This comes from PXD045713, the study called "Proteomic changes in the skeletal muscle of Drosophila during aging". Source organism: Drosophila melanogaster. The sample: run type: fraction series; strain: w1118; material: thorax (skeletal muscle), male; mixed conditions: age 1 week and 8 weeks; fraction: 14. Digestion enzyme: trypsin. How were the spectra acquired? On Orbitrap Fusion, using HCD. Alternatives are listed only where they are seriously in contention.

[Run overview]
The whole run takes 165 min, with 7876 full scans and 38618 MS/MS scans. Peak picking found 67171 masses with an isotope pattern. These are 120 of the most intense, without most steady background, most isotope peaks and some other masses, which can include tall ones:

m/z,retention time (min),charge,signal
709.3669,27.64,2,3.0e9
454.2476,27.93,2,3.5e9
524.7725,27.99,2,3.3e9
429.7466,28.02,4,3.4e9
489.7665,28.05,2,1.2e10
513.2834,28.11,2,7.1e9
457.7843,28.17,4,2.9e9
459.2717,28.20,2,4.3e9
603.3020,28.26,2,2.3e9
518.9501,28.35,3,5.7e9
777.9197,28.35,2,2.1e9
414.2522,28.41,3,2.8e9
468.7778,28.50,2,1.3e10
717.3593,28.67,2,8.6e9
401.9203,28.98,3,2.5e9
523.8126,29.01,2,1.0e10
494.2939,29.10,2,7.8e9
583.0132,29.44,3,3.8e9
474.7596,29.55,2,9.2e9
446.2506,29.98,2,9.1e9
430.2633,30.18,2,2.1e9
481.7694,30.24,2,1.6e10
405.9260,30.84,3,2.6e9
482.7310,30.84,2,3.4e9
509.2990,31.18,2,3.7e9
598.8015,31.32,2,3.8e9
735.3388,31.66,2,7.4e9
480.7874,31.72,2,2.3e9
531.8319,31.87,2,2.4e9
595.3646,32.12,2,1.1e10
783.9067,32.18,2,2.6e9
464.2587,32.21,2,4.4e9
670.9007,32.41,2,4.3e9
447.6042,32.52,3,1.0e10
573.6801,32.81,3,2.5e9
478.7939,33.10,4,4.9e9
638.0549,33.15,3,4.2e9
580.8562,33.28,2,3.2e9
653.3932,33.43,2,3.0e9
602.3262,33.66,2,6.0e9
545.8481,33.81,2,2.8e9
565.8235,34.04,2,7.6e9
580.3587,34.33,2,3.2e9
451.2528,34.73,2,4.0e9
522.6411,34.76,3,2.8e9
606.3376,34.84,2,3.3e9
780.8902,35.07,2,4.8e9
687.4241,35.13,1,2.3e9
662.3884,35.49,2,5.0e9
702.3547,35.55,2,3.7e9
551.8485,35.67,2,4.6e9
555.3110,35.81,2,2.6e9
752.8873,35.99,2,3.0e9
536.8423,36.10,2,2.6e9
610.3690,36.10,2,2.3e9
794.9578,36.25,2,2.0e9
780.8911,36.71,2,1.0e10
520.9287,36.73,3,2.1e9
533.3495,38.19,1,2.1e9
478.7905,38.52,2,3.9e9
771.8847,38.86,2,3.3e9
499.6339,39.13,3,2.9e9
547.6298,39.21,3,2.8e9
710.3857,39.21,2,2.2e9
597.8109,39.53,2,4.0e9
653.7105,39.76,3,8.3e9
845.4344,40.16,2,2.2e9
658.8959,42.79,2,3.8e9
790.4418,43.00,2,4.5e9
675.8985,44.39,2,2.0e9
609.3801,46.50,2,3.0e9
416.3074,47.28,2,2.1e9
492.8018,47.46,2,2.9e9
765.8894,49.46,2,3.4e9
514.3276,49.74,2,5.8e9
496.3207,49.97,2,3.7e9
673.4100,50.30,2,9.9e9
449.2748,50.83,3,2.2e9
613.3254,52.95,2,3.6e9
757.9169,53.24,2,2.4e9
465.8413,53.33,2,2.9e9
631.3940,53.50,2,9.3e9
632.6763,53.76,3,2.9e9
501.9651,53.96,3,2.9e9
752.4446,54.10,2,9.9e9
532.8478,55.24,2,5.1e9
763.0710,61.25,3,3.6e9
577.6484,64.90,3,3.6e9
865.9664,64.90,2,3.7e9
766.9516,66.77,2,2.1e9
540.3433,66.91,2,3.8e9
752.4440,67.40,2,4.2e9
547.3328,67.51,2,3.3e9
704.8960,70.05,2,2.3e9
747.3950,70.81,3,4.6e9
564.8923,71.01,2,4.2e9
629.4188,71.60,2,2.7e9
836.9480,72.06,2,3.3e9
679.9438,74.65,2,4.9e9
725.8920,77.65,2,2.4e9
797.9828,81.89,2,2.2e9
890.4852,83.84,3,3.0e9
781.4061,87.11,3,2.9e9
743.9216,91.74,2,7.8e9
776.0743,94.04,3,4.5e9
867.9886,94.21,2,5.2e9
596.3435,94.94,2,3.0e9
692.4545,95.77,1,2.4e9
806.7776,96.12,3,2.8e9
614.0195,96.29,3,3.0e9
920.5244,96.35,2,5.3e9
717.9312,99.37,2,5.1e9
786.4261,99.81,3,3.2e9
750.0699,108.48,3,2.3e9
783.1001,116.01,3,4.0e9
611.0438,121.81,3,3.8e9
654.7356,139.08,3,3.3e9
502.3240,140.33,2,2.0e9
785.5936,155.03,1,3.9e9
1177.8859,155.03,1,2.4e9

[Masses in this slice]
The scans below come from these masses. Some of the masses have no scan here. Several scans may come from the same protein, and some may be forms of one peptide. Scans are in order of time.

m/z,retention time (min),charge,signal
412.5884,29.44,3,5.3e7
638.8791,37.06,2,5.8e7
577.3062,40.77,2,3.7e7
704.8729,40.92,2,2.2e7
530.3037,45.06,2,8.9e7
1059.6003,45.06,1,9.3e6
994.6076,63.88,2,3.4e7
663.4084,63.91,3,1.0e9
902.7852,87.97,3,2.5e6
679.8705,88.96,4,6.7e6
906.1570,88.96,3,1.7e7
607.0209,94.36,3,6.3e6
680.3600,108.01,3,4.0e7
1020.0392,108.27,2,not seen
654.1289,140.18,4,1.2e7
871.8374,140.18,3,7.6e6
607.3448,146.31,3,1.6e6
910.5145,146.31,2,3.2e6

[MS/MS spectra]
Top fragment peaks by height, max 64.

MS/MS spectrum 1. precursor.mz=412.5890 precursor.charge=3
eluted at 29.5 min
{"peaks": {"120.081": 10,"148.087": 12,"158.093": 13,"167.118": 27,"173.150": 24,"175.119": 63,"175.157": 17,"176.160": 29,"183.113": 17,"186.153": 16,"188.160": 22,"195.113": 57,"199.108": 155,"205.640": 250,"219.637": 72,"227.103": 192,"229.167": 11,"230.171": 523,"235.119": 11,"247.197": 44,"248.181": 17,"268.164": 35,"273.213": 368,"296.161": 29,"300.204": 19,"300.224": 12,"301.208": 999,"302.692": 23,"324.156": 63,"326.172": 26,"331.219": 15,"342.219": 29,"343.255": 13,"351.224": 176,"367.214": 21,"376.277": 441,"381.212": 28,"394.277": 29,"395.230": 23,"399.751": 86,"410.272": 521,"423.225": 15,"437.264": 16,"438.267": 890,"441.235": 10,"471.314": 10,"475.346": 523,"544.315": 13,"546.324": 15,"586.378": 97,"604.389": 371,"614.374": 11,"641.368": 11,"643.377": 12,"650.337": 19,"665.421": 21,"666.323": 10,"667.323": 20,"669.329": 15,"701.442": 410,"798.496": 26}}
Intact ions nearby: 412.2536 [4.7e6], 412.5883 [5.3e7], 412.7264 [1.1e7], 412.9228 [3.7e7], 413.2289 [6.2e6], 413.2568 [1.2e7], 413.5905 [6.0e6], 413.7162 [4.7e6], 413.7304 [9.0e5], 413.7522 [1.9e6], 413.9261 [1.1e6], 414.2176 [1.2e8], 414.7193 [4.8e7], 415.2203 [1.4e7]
Marked peaks:
m/z 167.118: PP-CO internal
m/z 195.113: PP internal
m/z 199.108: PE-CO internal
m/z 219.637: b2(2+)
m/z 227.103: PE internal
m/z 230.171: tag ion
m/z 235.119: HP internal
m/z 268.164: b3(2+)
m/z 273.213: a1
m/z 301.208: b1
m/z 324.156: PPE internal
m/z 326.172: PEV internal
m/z 342.219: y4-H2O(2+)
m/z 351.224: y4(2+)
m/z 376.277: y1
m/z 381.212: b5(2+)
m/z 399.751: y5(2+)
m/z 410.272: a2
m/z 423.225: PPEV internal
m/z 438.267: b2
m/z 475.346: y2
m/z 586.378: y3-H2O
m/z 604.389: y3
m/z 701.442: y4
m/z 798.496: y5
ID: (tmt)-AHPPEVK(tmt)
Confidence in the match: 0.99
From: Probable small nuclear ribonucleoprotein G (SNRPG, Q9VXE0)

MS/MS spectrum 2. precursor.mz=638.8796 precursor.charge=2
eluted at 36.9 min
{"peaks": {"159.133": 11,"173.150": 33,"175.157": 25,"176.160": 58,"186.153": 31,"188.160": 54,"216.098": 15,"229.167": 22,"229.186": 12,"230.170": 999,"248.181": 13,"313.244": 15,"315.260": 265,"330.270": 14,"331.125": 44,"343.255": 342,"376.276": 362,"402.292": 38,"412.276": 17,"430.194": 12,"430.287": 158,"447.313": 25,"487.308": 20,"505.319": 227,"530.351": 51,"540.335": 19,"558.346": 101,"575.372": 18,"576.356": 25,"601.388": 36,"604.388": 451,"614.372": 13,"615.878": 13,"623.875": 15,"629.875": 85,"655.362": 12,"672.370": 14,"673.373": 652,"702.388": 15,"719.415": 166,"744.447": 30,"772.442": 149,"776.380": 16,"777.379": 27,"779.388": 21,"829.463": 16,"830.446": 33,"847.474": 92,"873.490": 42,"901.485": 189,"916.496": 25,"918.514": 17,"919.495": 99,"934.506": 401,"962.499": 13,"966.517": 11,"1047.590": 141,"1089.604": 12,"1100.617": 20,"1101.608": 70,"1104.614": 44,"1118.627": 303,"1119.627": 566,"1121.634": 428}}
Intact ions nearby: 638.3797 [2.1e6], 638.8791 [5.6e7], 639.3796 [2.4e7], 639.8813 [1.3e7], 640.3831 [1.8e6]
Marked peaks:
m/z 216.098: SQ internal
m/z 230.170: tag ion
m/z 315.260: a1
m/z 331.125: SQD internal
m/z 343.255: b1
m/z 376.276: y1
m/z 402.292: a2
m/z 412.276: b2-H2O
m/z 430.194: SQDV internal
m/z 430.287: b2
m/z 487.308: y2-H2O
m/z 505.319: y2
m/z 530.351: a3
m/z 540.335: b3-H2O
m/z 558.346: b3
m/z 604.388: y3
m/z 629.875: p-H2O(2+)
m/z 655.362: b4-H2O
m/z 673.373: b4
m/z 702.388: y4-NH3
m/z 719.415: y4
m/z 744.447: a5
m/z 772.442: b5
m/z 829.463: y5-H2O
m/z 830.446: y5-NH3
m/z 847.474: y5
m/z 873.490: a6
m/z 901.485: b6
m/z 916.496: y6-H2O
m/z 934.506: y6
ID: (tmt)-LSQDVEK(tmt)
Confidence in the match: 0.99
From: Nicotinate phosphoribosyltransferase (Naprt, Q9VQX4)

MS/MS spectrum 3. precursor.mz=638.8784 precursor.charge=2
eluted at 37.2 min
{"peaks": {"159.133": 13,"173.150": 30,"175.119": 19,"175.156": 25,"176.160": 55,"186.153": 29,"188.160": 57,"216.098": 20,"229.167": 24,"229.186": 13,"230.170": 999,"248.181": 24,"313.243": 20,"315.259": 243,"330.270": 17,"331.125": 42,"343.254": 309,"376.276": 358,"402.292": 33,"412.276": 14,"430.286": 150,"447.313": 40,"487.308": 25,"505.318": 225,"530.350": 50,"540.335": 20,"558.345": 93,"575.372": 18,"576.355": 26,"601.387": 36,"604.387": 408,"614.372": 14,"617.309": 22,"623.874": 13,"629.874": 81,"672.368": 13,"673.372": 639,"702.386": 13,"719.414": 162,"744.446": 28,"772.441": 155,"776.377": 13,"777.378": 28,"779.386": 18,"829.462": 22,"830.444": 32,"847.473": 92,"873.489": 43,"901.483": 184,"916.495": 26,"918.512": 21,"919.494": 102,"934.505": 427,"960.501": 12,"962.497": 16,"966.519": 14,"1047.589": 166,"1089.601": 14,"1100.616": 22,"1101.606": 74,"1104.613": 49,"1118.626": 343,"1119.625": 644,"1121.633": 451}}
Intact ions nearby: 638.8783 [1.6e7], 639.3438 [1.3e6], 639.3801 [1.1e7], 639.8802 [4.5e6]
Same precursor as scan 2 and at about the same time. Shared peaks include scan 2's b5, b6, y1, y2, y3, y4, y5 and y6.
Marked peaks:
m/z 216.098: SQ internal
m/z 230.170: tag ion
m/z 315.259: a1
m/z 331.125: SQD internal
m/z 343.254: b1
m/z 376.276: y1
m/z 402.292: a2
m/z 412.276: b2-H2O
m/z 430.286: b2
m/z 487.308: y2-H2O
m/z 505.318: y2
m/z 530.350: a3
m/z 540.335: b3-H2O
m/z 558.345: b3
m/z 604.387: y3
m/z 629.874: p-H2O(2+)
m/z 673.372: b4
m/z 702.386: y4-NH3
m/z 719.414: y4
m/z 744.446: a5
m/z 772.441: b5
m/z 829.462: y5-H2O
m/z 830.444: y5-NH3
m/z 847.473: y5
m/z 873.489: a6
m/z 901.483: b6
m/z 916.495: y6-H2O
m/z 934.505: y6
ID: (tmt)-LSQDVEK(tmt)
Confidence in the match: 0.99
From: Nicotinate phosphoribosyltransferase (Naprt, Q9VQX4)

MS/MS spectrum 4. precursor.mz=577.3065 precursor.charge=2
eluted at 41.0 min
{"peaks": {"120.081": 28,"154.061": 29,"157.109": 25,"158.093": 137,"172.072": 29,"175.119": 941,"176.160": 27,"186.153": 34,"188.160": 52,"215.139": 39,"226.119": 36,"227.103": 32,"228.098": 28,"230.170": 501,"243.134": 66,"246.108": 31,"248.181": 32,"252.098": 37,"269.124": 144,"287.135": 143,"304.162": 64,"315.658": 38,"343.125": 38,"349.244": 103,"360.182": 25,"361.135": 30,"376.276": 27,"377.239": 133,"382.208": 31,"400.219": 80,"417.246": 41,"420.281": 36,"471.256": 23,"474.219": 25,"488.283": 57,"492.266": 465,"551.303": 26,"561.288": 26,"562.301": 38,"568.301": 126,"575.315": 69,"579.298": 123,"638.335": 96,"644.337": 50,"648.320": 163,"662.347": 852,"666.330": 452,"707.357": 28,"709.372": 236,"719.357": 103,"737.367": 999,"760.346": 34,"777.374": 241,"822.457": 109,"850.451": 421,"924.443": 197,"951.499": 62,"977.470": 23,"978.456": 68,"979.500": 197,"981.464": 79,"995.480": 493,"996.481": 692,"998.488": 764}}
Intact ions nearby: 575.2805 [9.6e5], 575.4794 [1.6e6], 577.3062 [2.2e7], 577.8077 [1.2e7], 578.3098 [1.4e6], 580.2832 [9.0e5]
Marked peaks:
m/z 120.081: immonium F
m/z 157.109: y1-H2O
m/z 158.093: y1-NH3
m/z 175.119: y1
m/z 215.139: LE-CO internal
m/z 228.098: SSA-H2O internal
m/z 230.170: tag ion
m/z 243.134: LE internal
m/z 246.108: SSA internal
m/z 287.135: y2-NH3
m/z 304.162: y2
m/z 349.244: a1
m/z 361.135: DSSA internal
m/z 377.239: b1
m/z 400.219: y3-NH3
m/z 417.246: y3
m/z 471.256: y4-NH3
m/z 488.283: y4
m/z 492.266: b2
m/z 551.303: a3
m/z 561.288: b3-H2O
m/z 568.301: p-H2O(2+)
m/z 575.315: y5
m/z 579.298: b3
m/z 638.335: a4
m/z 644.337: y6-H2O
m/z 648.320: b4-H2O
m/z 662.347: y6
m/z 666.330: b4
m/z 709.372: a5
m/z 719.357: b5-H2O
m/z 737.367: b5
m/z 760.346: y7-NH3
m/z 777.374: y7
m/z 822.457: a6
m/z 850.451: b6
m/z 951.499: a7
m/z 979.500: b7
ID: (tmt)-FDSSALER
Confidence in the match: 0.99
From: ATPase family AAA domain-containing protein 3A homolog (bor, Q9VEX6)

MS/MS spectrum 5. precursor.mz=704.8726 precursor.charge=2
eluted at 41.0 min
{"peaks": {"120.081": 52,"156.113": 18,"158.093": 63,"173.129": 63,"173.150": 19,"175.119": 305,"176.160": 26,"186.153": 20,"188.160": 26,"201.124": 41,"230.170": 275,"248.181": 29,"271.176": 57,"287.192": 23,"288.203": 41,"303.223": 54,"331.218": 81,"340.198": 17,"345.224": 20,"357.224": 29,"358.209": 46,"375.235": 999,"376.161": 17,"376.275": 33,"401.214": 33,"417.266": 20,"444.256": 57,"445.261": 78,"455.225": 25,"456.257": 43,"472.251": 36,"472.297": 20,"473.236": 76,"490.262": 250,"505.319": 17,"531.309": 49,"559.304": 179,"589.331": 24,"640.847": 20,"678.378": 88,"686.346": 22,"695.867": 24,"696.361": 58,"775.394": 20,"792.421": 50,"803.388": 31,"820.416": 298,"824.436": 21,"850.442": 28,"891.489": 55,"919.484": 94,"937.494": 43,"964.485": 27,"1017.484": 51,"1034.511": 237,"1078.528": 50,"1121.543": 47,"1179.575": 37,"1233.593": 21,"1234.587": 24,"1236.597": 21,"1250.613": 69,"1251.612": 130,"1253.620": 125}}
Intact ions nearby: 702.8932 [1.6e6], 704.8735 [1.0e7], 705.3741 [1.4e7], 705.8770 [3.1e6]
Marked peaks:
m/z 120.081: immonium F
m/z 158.093: y1-NH3
m/z 173.129: SL-CO internal
m/z 175.119: y1
m/z 201.124: SL internal
m/z 230.170: tag ion
m/z 271.176: y2-NH3
m/z 288.203: y2
m/z 303.223: a1
m/z 331.218: b1
m/z 357.224: y3-H2O
m/z 358.209: y3-NH3
m/z 375.235: y3
m/z 376.161: NNF internal
m/z 417.266: a2
m/z 445.261: b2
m/z 472.251: y4-H2O
m/z 473.236: y4-NH3
m/z 490.262: y4
m/z 531.309: a3
m/z 559.304: b3
m/z 589.331: y5
m/z 686.346: y6-NH3
m/z 695.867: p-H2O(2+)
m/z 696.361: p-NH3(2+)
m/z 792.421: a5
m/z 803.388: b5-NH3
m/z 820.416: b5
m/z 850.442: y7
m/z 891.489: a6
m/z 919.484: b6
m/z 964.485: y8
m/z 1017.484: b7-NH3
m/z 1034.511: b7
m/z 1078.528: y9
m/z 1121.543: b8
ID: (tmt)-TNNFNVDSLR
Confidence in the match: 0.99
From: Glycogen [starch] synthase (Glys, Q9VFC8)

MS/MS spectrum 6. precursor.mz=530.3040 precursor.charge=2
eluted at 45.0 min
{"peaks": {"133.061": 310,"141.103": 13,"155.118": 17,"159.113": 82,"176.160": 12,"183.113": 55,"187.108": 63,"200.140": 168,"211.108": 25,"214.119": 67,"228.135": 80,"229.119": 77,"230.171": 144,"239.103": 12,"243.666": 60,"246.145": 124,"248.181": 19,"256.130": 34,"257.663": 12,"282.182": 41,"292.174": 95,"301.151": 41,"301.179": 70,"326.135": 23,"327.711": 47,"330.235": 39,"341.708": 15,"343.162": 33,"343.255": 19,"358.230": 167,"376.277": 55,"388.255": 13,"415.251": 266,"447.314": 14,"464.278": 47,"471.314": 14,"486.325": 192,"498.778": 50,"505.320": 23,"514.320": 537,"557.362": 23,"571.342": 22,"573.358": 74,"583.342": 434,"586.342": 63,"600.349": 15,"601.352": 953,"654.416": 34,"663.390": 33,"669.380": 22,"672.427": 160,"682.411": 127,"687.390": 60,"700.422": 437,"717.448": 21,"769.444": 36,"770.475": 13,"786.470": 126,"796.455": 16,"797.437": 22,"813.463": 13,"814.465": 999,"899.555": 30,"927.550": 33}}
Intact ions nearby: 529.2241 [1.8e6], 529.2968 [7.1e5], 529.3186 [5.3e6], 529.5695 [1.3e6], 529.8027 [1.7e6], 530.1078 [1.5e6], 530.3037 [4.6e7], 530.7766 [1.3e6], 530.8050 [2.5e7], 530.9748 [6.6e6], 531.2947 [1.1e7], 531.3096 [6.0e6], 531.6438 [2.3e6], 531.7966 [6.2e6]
Marked peaks:
m/z 133.061: y1
m/z 159.113: VS-CO internal
m/z 187.108: VS internal
m/z 214.119: VN internal
m/z 228.135: y2-H2O
m/z 229.119: y2-NH3
m/z 230.171: tag ion
m/z 246.145: y2
m/z 301.151: SVN internal
m/z 330.235: a1
m/z 343.162: y3-NH3
m/z 358.230: b1
m/z 415.251: b2
m/z 486.325: a3
m/z 514.320: b3
m/z 573.358: a4
m/z 583.342: b4-H2O
m/z 601.352: b4
m/z 672.427: a5
m/z 682.411: b5-H2O
m/z 700.422: b5
m/z 786.470: a6
m/z 796.455: b6-H2O
m/z 797.437: b6-NH3
m/z 814.465: b6
m/z 899.555: a7
m/z 927.550: b7
ID: (tmt)-QGVSVNLN
Confidence in the match: 0.99
From: Guanylate kinase (oya, Q9VTB3)

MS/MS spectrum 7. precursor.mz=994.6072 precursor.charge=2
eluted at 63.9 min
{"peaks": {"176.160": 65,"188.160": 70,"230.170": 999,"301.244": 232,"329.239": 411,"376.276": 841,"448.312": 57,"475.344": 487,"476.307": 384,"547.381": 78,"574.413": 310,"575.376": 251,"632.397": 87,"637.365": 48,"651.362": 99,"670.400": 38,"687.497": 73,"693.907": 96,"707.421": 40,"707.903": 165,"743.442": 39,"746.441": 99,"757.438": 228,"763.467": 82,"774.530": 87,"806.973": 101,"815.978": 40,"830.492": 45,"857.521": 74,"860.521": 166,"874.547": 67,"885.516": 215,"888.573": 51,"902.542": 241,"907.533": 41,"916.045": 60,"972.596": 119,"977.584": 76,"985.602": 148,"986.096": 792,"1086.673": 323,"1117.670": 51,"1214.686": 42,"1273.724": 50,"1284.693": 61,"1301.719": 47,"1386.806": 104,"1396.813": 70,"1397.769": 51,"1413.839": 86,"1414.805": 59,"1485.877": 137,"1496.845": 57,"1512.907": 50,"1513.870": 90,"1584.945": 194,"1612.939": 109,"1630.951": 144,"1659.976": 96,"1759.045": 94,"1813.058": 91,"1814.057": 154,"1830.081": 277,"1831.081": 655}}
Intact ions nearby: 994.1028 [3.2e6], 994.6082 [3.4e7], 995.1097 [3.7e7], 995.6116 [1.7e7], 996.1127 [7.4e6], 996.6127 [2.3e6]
Marked peaks:
m/z 230.170: tag ion
m/z 301.244: a1
m/z 329.239: b1
m/z 376.276: y1
m/z 448.312: a2
m/z 475.344: y2
m/z 476.307: b2
m/z 547.381: a3
m/z 574.413: y3
m/z 575.376: b3
m/z 632.397: b4
m/z 651.362: b10(2+)
m/z 670.400: y10-NH3(2+)
m/z 687.497: y4
m/z 707.421: y11(2+)
m/z 707.903: b11(2+)
m/z 746.441: b5
m/z 757.438: b12(2+)
m/z 774.530: y5
m/z 806.973: b13(2+)
m/z 830.492: y13(2+)
m/z 874.547: a6
m/z 885.516: b6-NH3
m/z 888.573: y6
m/z 902.542: b6
m/z 972.596: y7-NH3
m/z 985.602: p-H2O(2+)
m/z 986.096: p-NH3(2+)
m/z 1086.673: y8
m/z 1214.686: b9
m/z 1273.724: a10
m/z 1284.693: b10-NH3
m/z 1301.719: b10
m/z 1386.806: a11
m/z 1397.769: b11-NH3
m/z 1413.839: y11
m/z 1414.805: b11
m/z 1485.877: a12
m/z 1496.845: b12-NH3
m/z 1512.907: y12
m/z 1513.870: b12
m/z 1584.945: a13
m/z 1612.939: b13
m/z 1659.976: y13
ID: (tmt)-VFVGNRPTNSIVVK(tmt)
Confidence in the match: 0.99
From: Glucose-6-phosphate isomerase (Pgi, P52029)

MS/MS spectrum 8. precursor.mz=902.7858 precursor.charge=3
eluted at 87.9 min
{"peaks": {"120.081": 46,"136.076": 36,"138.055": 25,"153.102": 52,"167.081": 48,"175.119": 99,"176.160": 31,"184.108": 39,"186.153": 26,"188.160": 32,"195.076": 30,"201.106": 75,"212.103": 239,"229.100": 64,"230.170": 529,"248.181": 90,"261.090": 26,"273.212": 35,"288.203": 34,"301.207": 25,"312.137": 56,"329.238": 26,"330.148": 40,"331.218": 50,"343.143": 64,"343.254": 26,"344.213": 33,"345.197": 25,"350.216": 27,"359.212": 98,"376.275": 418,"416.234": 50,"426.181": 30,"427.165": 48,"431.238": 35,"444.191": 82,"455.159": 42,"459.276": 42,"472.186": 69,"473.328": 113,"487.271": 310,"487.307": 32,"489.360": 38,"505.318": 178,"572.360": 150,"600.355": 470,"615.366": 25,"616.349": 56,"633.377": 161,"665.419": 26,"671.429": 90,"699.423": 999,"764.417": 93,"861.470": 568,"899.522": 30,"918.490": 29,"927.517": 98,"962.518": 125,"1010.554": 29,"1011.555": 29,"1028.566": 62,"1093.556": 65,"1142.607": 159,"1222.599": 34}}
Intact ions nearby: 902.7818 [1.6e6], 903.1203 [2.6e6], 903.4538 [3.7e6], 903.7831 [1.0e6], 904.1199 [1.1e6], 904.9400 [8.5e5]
Marked peaks:
m/z 184.108: NP-CO internal
m/z 201.106: PM-CO internal
m/z 212.103: NP internal
m/z 229.100: PM internal
m/z 230.170: tag ion
m/z 261.090: ME internal
m/z 312.137: PMT-H2O internal
m/z 330.148: PMT internal
m/z 331.218: a1
m/z 343.143: PNM internal
m/z 359.212: b1
m/z 376.275: y1
m/z 431.238: y5(2+)
m/z 444.191: PMTN internal
m/z 459.276: a2
m/z 472.186: PNME internal
m/z 487.271: b2
m/z 487.307: y2-H2O
m/z 505.318: y2
m/z 572.360: a3
m/z 600.355: b3
m/z 615.366: y3-H2O
m/z 616.349: y3-NH3
m/z 633.377: y3
m/z 671.429: a4
m/z 699.423: b4
m/z 764.417: y4
m/z 861.470: y5
m/z 899.522: a6
m/z 927.517: b6
m/z 962.518: y6
m/z 1010.554: b7-H2O
m/z 1011.555: b7-H2O+i
m/z 1028.566: b7
m/z 1093.556: y7
m/z 1142.607: b8
m/z 1222.599: y8
ID: (tmt)-EQIVPMTNPNMEMTPMQEK(tmt)
Confidence in the match: 0.99
From: Phosrestin-1 (Arr2, P19107)

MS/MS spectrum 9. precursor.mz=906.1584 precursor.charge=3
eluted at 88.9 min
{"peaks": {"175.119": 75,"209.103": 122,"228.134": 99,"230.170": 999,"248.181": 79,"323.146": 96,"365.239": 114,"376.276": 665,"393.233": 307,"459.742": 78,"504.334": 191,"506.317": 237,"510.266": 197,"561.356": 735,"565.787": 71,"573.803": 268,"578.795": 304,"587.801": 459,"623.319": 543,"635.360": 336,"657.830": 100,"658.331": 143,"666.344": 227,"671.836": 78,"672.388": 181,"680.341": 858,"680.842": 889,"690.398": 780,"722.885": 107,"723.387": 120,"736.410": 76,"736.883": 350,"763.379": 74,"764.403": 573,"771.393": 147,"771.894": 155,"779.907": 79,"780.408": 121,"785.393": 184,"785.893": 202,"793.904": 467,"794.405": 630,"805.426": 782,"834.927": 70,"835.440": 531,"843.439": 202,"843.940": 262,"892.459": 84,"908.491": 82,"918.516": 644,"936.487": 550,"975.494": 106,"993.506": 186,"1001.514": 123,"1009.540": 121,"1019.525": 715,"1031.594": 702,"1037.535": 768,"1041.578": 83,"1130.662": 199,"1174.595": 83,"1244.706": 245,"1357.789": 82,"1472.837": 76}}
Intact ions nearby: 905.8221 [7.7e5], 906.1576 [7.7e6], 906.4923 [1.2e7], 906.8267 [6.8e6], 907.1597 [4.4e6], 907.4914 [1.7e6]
Marked peaks:
m/z 209.103: HA internal
m/z 228.134: NL internal
m/z 230.170: tag ion
m/z 323.146: HAN internal
m/z 365.239: a1
m/z 376.276: y1
m/z 393.233: b1
m/z 504.334: y2
m/z 506.317: b2
m/z 561.356: y3
m/z 578.795: b8-H2O(2+)
m/z 587.801: b8(2+)
m/z 623.319: b9(2+)
m/z 635.360: b3
m/z 672.388: y4-H2O
m/z 680.341: b10(2+)
m/z 680.842: b10(2+)+i
m/z 690.398: y4
m/z 736.410: a4
m/z 736.883: b11(2+)
m/z 764.403: b4
m/z 785.393: b12-NH3(2+)
m/z 785.893: b12-NH3(2+)+i
m/z 793.904: b12(2+)
m/z 794.405: b12(2+)+i
m/z 805.426: y5
m/z 834.927: b13-NH3(2+)
m/z 835.440: b5
m/z 843.439: b13(2+)
m/z 843.940: b13(2+)+i
m/z 908.491: a6
m/z 918.516: y6
m/z 936.487: b6
m/z 1009.540: a7
m/z 1019.525: b7-H2O
m/z 1031.594: y7
m/z 1037.535: b7
m/z 1130.662: y8
m/z 1174.595: b8
m/z 1244.706: y9
m/z 1357.789: y10
ID: (tmt)-YIEEATTHANLNVLLDEGQK(tmt)
Confidence in the match: 0.99
From: Cytoplasmic FMR1-interacting protein (Cyfip, Q9VF87)

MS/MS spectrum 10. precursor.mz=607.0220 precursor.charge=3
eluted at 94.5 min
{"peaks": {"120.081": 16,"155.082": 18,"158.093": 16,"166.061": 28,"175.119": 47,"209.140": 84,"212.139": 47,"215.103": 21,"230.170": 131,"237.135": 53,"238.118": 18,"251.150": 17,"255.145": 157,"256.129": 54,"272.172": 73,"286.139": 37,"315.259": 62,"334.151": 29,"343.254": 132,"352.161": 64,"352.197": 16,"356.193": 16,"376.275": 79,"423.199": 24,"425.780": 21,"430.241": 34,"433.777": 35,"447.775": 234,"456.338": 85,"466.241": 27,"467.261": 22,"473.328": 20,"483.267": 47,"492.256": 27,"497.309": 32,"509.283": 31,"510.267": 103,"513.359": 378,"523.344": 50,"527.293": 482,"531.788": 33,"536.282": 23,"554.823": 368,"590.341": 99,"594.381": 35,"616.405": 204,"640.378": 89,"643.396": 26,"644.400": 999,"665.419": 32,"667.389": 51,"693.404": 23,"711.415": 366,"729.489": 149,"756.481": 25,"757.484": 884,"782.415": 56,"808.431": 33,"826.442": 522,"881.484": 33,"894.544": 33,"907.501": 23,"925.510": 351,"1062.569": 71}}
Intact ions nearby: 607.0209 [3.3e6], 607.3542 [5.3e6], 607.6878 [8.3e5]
Marked peaks:
m/z 155.082: PG internal
m/z 158.093: y1-NH3
m/z 175.119: y1
m/z 209.140: HV-CO internal
m/z 215.103: VD internal
m/z 230.170: tag ion
m/z 237.135: HV internal
m/z 238.118: PGT-H2O internal
m/z 251.150: IH internal
m/z 255.145: y2-NH3
m/z 256.129: PGT internal
m/z 272.172: y2
m/z 286.139: VDA internal
m/z 315.259: a1
m/z 343.254: b1
m/z 352.161: HVD internal
m/z 356.193: y3-NH3
m/z 423.199: HVDA internal
m/z 430.241: y4
m/z 447.775: b6(2+)
m/z 456.338: b2
m/z 497.309: b7(2+)
m/z 509.283: y5-H2O
m/z 510.267: y5-NH3
m/z 513.359: b3
m/z 527.293: y5
m/z 531.788: y10(2+)
m/z 554.823: b8(2+)
m/z 590.341: b9(2+)
m/z 616.405: a4
m/z 640.378: y6
m/z 644.400: b4
m/z 693.404: y7-H2O
m/z 711.415: y7
m/z 729.489: a5
m/z 757.484: b5
m/z 808.431: y8-H2O
m/z 826.442: y8
m/z 894.544: b6
m/z 907.501: y9-H2O
m/z 925.510: y9
m/z 1062.569: y10
ID: (tmt)-IIGMIHVDALPGTPR
Confidence in the match: 0.99
From: RE70135p1 (CG8607-RA, G2J633)

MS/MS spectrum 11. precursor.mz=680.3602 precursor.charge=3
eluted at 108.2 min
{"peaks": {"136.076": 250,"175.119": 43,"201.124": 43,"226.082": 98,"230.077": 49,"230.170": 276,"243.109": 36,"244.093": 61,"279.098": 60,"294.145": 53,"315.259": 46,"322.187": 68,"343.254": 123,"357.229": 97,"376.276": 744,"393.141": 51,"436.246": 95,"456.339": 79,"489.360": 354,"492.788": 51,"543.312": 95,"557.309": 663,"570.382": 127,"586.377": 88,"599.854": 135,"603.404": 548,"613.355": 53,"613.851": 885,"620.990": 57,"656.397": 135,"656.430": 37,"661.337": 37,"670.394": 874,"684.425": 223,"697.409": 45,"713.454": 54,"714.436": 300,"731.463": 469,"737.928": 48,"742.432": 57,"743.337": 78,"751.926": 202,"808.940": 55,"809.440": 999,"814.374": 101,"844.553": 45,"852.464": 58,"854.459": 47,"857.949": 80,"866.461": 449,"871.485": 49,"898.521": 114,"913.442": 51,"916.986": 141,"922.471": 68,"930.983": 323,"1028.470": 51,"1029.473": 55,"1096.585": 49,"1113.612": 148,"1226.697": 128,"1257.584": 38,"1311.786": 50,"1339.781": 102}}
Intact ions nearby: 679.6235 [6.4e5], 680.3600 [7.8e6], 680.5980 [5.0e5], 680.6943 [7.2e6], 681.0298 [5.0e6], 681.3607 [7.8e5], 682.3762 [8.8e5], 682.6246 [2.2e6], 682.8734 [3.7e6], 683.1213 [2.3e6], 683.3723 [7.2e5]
Marked peaks:
m/z 136.076: immonium Y
m/z 175.119: y1
m/z 230.170: tag ion
m/z 315.259: a1
m/z 322.187: y2
m/z 343.254: b1
m/z 456.339: b2
m/z 570.382: b3
m/z 656.430: a4
m/z 684.425: b4
m/z 743.337: y5
m/z 814.374: y6
m/z 898.521: b6
m/z 913.442: y7
m/z 1028.470: y8
m/z 1029.473: y8+i
ID: (tmt)-IINNVDIDVAYEEFR
Confidence in the match: 0.90
From: Guanylate kinase (oya, Q9VTB3)

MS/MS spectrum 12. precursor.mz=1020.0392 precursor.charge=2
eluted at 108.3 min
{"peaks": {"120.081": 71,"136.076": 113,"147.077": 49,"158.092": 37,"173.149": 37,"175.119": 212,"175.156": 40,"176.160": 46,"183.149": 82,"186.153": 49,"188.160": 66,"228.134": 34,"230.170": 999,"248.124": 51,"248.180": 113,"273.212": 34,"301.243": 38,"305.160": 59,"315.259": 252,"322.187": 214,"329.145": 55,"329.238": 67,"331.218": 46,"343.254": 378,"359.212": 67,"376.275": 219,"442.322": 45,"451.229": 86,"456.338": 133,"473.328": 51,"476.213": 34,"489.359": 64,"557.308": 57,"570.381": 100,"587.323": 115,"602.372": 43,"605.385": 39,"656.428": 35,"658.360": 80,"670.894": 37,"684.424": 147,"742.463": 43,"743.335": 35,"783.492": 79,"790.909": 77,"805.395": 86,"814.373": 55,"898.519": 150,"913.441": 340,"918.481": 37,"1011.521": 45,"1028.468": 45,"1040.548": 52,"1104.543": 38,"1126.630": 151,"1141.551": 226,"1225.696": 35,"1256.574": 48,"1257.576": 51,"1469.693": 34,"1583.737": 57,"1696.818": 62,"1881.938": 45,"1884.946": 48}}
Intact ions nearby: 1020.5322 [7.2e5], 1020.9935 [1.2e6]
Same neutral mass as scan 11, in a different charge state and at about the same time. Recurring here: that scan's b4, b6, y1, y2, y5, y6, y7 and y8.
Marked peaks:
m/z 120.081: immonium F
m/z 136.076: immonium Y
m/z 158.092: y1-NH3
m/z 175.119: y1
m/z 228.134: IN internal
m/z 230.170: tag ion
m/z 305.160: y2-NH3
m/z 315.259: a1
m/z 322.187: y2
m/z 329.145: NVD internal
m/z 343.254: b1
m/z 451.229: y3
m/z 456.338: b2
m/z 570.381: b3
m/z 656.428: a4
m/z 684.424: b4
m/z 743.335: y5
m/z 783.492: b5
m/z 814.373: y6
m/z 898.519: b6
m/z 913.441: y7
m/z 1011.521: p-NH3(2+)
m/z 1028.468: y8
m/z 1126.630: b8
m/z 1141.551: y9
m/z 1225.696: b9
m/z 1256.574: y10
m/z 1257.576: y10+i
m/z 1469.693: y12
m/z 1583.737: y13
m/z 1696.818: y14
ID: (tmt)-IINNVDIDVAYEEFR
Confidence in the match: 0.99
From: Guanylate kinase (oya, Q9VTB3)

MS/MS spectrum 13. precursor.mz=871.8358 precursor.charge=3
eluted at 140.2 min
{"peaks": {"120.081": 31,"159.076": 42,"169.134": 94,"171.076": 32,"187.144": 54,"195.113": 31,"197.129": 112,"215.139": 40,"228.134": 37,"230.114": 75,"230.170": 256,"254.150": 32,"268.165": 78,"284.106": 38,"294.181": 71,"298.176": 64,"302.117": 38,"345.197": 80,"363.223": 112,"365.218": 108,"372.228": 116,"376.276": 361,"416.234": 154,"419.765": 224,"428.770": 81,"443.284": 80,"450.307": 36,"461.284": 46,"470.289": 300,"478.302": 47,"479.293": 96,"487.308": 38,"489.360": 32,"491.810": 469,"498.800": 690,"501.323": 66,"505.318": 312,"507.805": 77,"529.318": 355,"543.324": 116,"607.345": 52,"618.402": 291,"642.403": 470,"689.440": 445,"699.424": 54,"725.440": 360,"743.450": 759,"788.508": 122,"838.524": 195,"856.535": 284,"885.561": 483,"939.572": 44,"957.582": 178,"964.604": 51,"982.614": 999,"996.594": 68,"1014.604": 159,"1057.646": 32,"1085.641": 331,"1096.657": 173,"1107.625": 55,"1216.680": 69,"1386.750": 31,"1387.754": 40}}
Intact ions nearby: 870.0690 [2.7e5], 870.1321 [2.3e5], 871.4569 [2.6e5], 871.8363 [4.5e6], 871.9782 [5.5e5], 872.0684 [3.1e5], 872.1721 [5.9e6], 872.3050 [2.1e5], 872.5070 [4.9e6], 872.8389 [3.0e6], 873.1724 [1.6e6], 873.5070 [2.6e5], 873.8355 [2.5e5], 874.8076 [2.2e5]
Marked peaks:
m/z 159.076: TG internal
m/z 169.134: PV-CO internal
m/z 187.144: LT-CO internal
m/z 195.113: PP internal
m/z 197.129: PV internal
m/z 215.139: LT internal
m/z 228.134: LN internal
m/z 230.114: TGA internal
m/z 230.170: tag ion
m/z 268.165: PVA internal
m/z 294.181: PPV internal
m/z 345.197: b1
m/z 365.218: PPVA internal
m/z 376.276: y1
m/z 416.234: b2
m/z 443.284: y6(2+)
m/z 478.302: PPVAL internal
m/z 487.308: y2-H2O
m/z 491.810: y7(2+)
m/z 501.323: a3
m/z 505.318: y2
m/z 529.318: b3
m/z 607.345: PPVALE internal
m/z 618.402: y3
m/z 642.403: b4
m/z 689.440: y4
m/z 725.440: b5-H2O
m/z 743.450: b5
m/z 788.508: y5
m/z 838.524: b6-H2O
m/z 856.535: b6
m/z 885.561: y6
m/z 939.572: b7-H2O
m/z 957.582: b7
m/z 964.604: y7-H2O
m/z 982.614: y7
m/z 996.594: b8-H2O
m/z 1014.604: b8
m/z 1057.646: a9
m/z 1085.641: b9
m/z 1096.657: y8
m/z 1216.680: b10
m/z 1386.750: b12-H2O
m/z 1387.754: b12-H2O+i
ID: (tmt)-DAILTITGAMSTLNPPVALEK(tmt)
Confidence in the match: 0.99
From: G protein alpha s subunit (Galphas, P20354)

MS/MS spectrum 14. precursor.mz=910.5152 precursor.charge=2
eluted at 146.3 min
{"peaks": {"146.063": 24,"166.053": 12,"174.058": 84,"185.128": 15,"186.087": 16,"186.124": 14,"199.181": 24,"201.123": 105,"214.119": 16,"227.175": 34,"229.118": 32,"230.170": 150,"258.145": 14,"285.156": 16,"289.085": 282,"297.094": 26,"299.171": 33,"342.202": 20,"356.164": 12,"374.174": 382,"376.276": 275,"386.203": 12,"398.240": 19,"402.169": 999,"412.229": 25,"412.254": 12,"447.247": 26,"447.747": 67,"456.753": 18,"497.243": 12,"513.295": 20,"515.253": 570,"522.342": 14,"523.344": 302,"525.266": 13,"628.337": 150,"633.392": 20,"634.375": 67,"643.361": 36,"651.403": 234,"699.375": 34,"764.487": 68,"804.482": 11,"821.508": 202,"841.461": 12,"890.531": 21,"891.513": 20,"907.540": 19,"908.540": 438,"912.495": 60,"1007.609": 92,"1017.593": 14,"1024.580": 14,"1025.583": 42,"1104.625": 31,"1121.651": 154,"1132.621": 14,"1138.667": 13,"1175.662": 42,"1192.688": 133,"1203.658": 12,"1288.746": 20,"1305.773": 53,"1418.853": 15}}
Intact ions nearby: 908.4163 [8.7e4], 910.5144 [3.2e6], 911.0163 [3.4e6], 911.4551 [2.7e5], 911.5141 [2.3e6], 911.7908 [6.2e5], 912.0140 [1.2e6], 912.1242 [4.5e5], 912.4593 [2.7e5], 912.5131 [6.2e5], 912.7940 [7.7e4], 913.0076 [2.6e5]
Marked peaks:
m/z 146.063: a1
m/z 174.058: b1
m/z 185.128: LA internal
m/z 186.087: AN internal
m/z 186.124: NV-CO internal
m/z 199.181: IL-CO internal
m/z 201.123: DI-CO internal
m/z 214.119: NV internal
m/z 227.175: IL internal
m/z 229.118: DI internal
m/z 230.170: tag ion
m/z 258.145: SGL internal
m/z 285.156: ANV internal
m/z 289.085: b2
m/z 299.171: LAN internal
m/z 342.202: DIL internal
m/z 374.174: a3
m/z 376.276: y1
m/z 386.203: SGLQ internal
m/z 398.240: LANV internal
m/z 402.169: b3
m/z 412.254: LLAN internal
m/z 497.243: b4-H2O
m/z 515.253: b4
m/z 523.344: y2
m/z 628.337: b5
m/z 633.392: y3-H2O
m/z 634.375: y3-NH3
m/z 651.403: y3
m/z 699.375: b6
m/z 764.487: y4
m/z 804.482: y5-NH3
m/z 821.508: y5
m/z 890.531: y6-H2O
m/z 891.513: y6-NH3
m/z 908.540: y6
m/z 1007.609: y7
m/z 1104.625: y8-NH3
m/z 1121.651: y8
m/z 1175.662: y9-NH3
m/z 1192.688: y9
m/z 1288.746: y10-NH3
m/z 1305.773: y10
m/z 1418.853: y11
ID: (ac)-MDILLANVSGLQFK(tmt)
Confidence in the match: 0.99
From: Cleavage and polyadenylation specificity factor subunit 4 (Clp, Q9VPT8)

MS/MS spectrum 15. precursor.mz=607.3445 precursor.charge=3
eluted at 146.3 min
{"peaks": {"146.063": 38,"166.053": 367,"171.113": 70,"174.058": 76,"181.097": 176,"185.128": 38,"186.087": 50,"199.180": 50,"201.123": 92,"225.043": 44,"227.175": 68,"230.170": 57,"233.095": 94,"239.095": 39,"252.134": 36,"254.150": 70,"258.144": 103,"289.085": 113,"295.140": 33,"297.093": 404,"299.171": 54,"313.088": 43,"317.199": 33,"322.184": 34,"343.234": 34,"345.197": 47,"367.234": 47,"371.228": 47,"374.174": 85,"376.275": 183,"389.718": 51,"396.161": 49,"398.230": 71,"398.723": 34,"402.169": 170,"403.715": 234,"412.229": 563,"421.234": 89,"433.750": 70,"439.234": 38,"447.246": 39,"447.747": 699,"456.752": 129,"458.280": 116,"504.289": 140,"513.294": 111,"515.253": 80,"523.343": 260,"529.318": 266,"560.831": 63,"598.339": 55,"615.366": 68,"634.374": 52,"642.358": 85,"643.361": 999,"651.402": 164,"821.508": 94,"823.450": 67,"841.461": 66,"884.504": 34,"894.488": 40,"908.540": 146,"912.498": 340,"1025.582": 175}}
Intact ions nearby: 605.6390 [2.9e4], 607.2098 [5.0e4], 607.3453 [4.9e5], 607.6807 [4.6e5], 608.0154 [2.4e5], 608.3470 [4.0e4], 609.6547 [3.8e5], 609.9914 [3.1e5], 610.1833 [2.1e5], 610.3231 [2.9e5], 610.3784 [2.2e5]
Same neutral mass as scan 14, at another charge and at about the same time. Recurring here: that scan's b2, b3, b4, y1, y2, y3, y5 and y6.
Marked peaks:
m/z 146.063: a1
m/z 174.058: b1
m/z 230.170: tag ion
m/z 258.144: SGL internal
m/z 289.085: b2
m/z 299.171: LAN internal
m/z 374.174: a3
m/z 376.275: y1
m/z 402.169: b3
m/z 515.253: b4
m/z 523.343: y2
m/z 634.374: y3-NH3
m/z 651.402: y3
m/z 821.508: y5
m/z 908.540: y6
ID: (ac)-MDILLANVSGLQFK(tmt)
Confidence in the match: 0.99
From: Cleavage and polyadenylation specificity factor subunit 4 (Clp, Q9VPT8)

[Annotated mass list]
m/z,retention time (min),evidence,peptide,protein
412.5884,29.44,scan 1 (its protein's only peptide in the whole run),(tmt)-AHPPEVK(tmt),SNRPG (rests on one peptide)
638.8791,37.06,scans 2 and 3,(tmt)-LSQDVEK(tmt),Naprt
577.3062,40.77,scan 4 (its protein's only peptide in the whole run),(tmt)-FDSSALER,bor (rests on one peptide)
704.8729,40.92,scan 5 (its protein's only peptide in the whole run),(tmt)-TNNFNVDSLR,Glys (rests on one peptide)
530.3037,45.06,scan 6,(tmt)-QGVSVNLN,oya
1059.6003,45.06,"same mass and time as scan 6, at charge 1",(tmt)-QGVSVNLN,oya
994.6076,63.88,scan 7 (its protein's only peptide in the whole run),(tmt)-VFVGNRPTNSIVVK(tmt),Pgi (rests on one peptide)
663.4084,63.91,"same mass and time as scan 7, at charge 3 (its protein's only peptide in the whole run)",(tmt)-VFVGNRPTNSIVVK(tmt),Pgi (rests on one peptide)
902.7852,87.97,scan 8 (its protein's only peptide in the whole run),(tmt)-EQIVPMTNPNMEMTPMQEK(tmt),Arr2 (rests on one peptide)
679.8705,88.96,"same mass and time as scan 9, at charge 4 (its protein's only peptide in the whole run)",(tmt)-YIEEATTHANLNVLLDEGQK(tmt),Cyfip (rests on one peptide)
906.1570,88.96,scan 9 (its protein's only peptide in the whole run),(tmt)-YIEEATTHANLNVLLDEGQK(tmt),Cyfip (rests on one peptide)
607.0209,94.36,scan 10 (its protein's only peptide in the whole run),(tmt)-IIGMIHVDALPGTPR,RE70135p1 (G2J633) (rests on one peptide)
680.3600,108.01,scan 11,(tmt)-IINNVDIDVAYEEFR,oya
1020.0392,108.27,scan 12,(tmt)-IINNVDIDVAYEEFR,oya
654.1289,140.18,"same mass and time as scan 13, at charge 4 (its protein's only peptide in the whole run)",(tmt)-DAILTITGAMSTLNPPVALEK(tmt),Galphas (rests on one peptide)
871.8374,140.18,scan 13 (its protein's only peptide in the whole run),(tmt)-DAILTITGAMSTLNPPVALEK(tmt),Galphas (rests on one peptide)
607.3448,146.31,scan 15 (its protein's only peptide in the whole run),(ac)-MDILLANVSGLQFK(tmt),Clp (rests on one peptide)
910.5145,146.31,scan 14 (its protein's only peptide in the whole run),(ac)-MDILLANVSGLQFK(tmt),Clp (rests on one peptide)

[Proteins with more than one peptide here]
- Scans 6, 11 and 12: 2 peptides of Guanylate kinase (oya, Q9VTB3). These scans cover residues 199-213 and 226-233 of its 233 residues.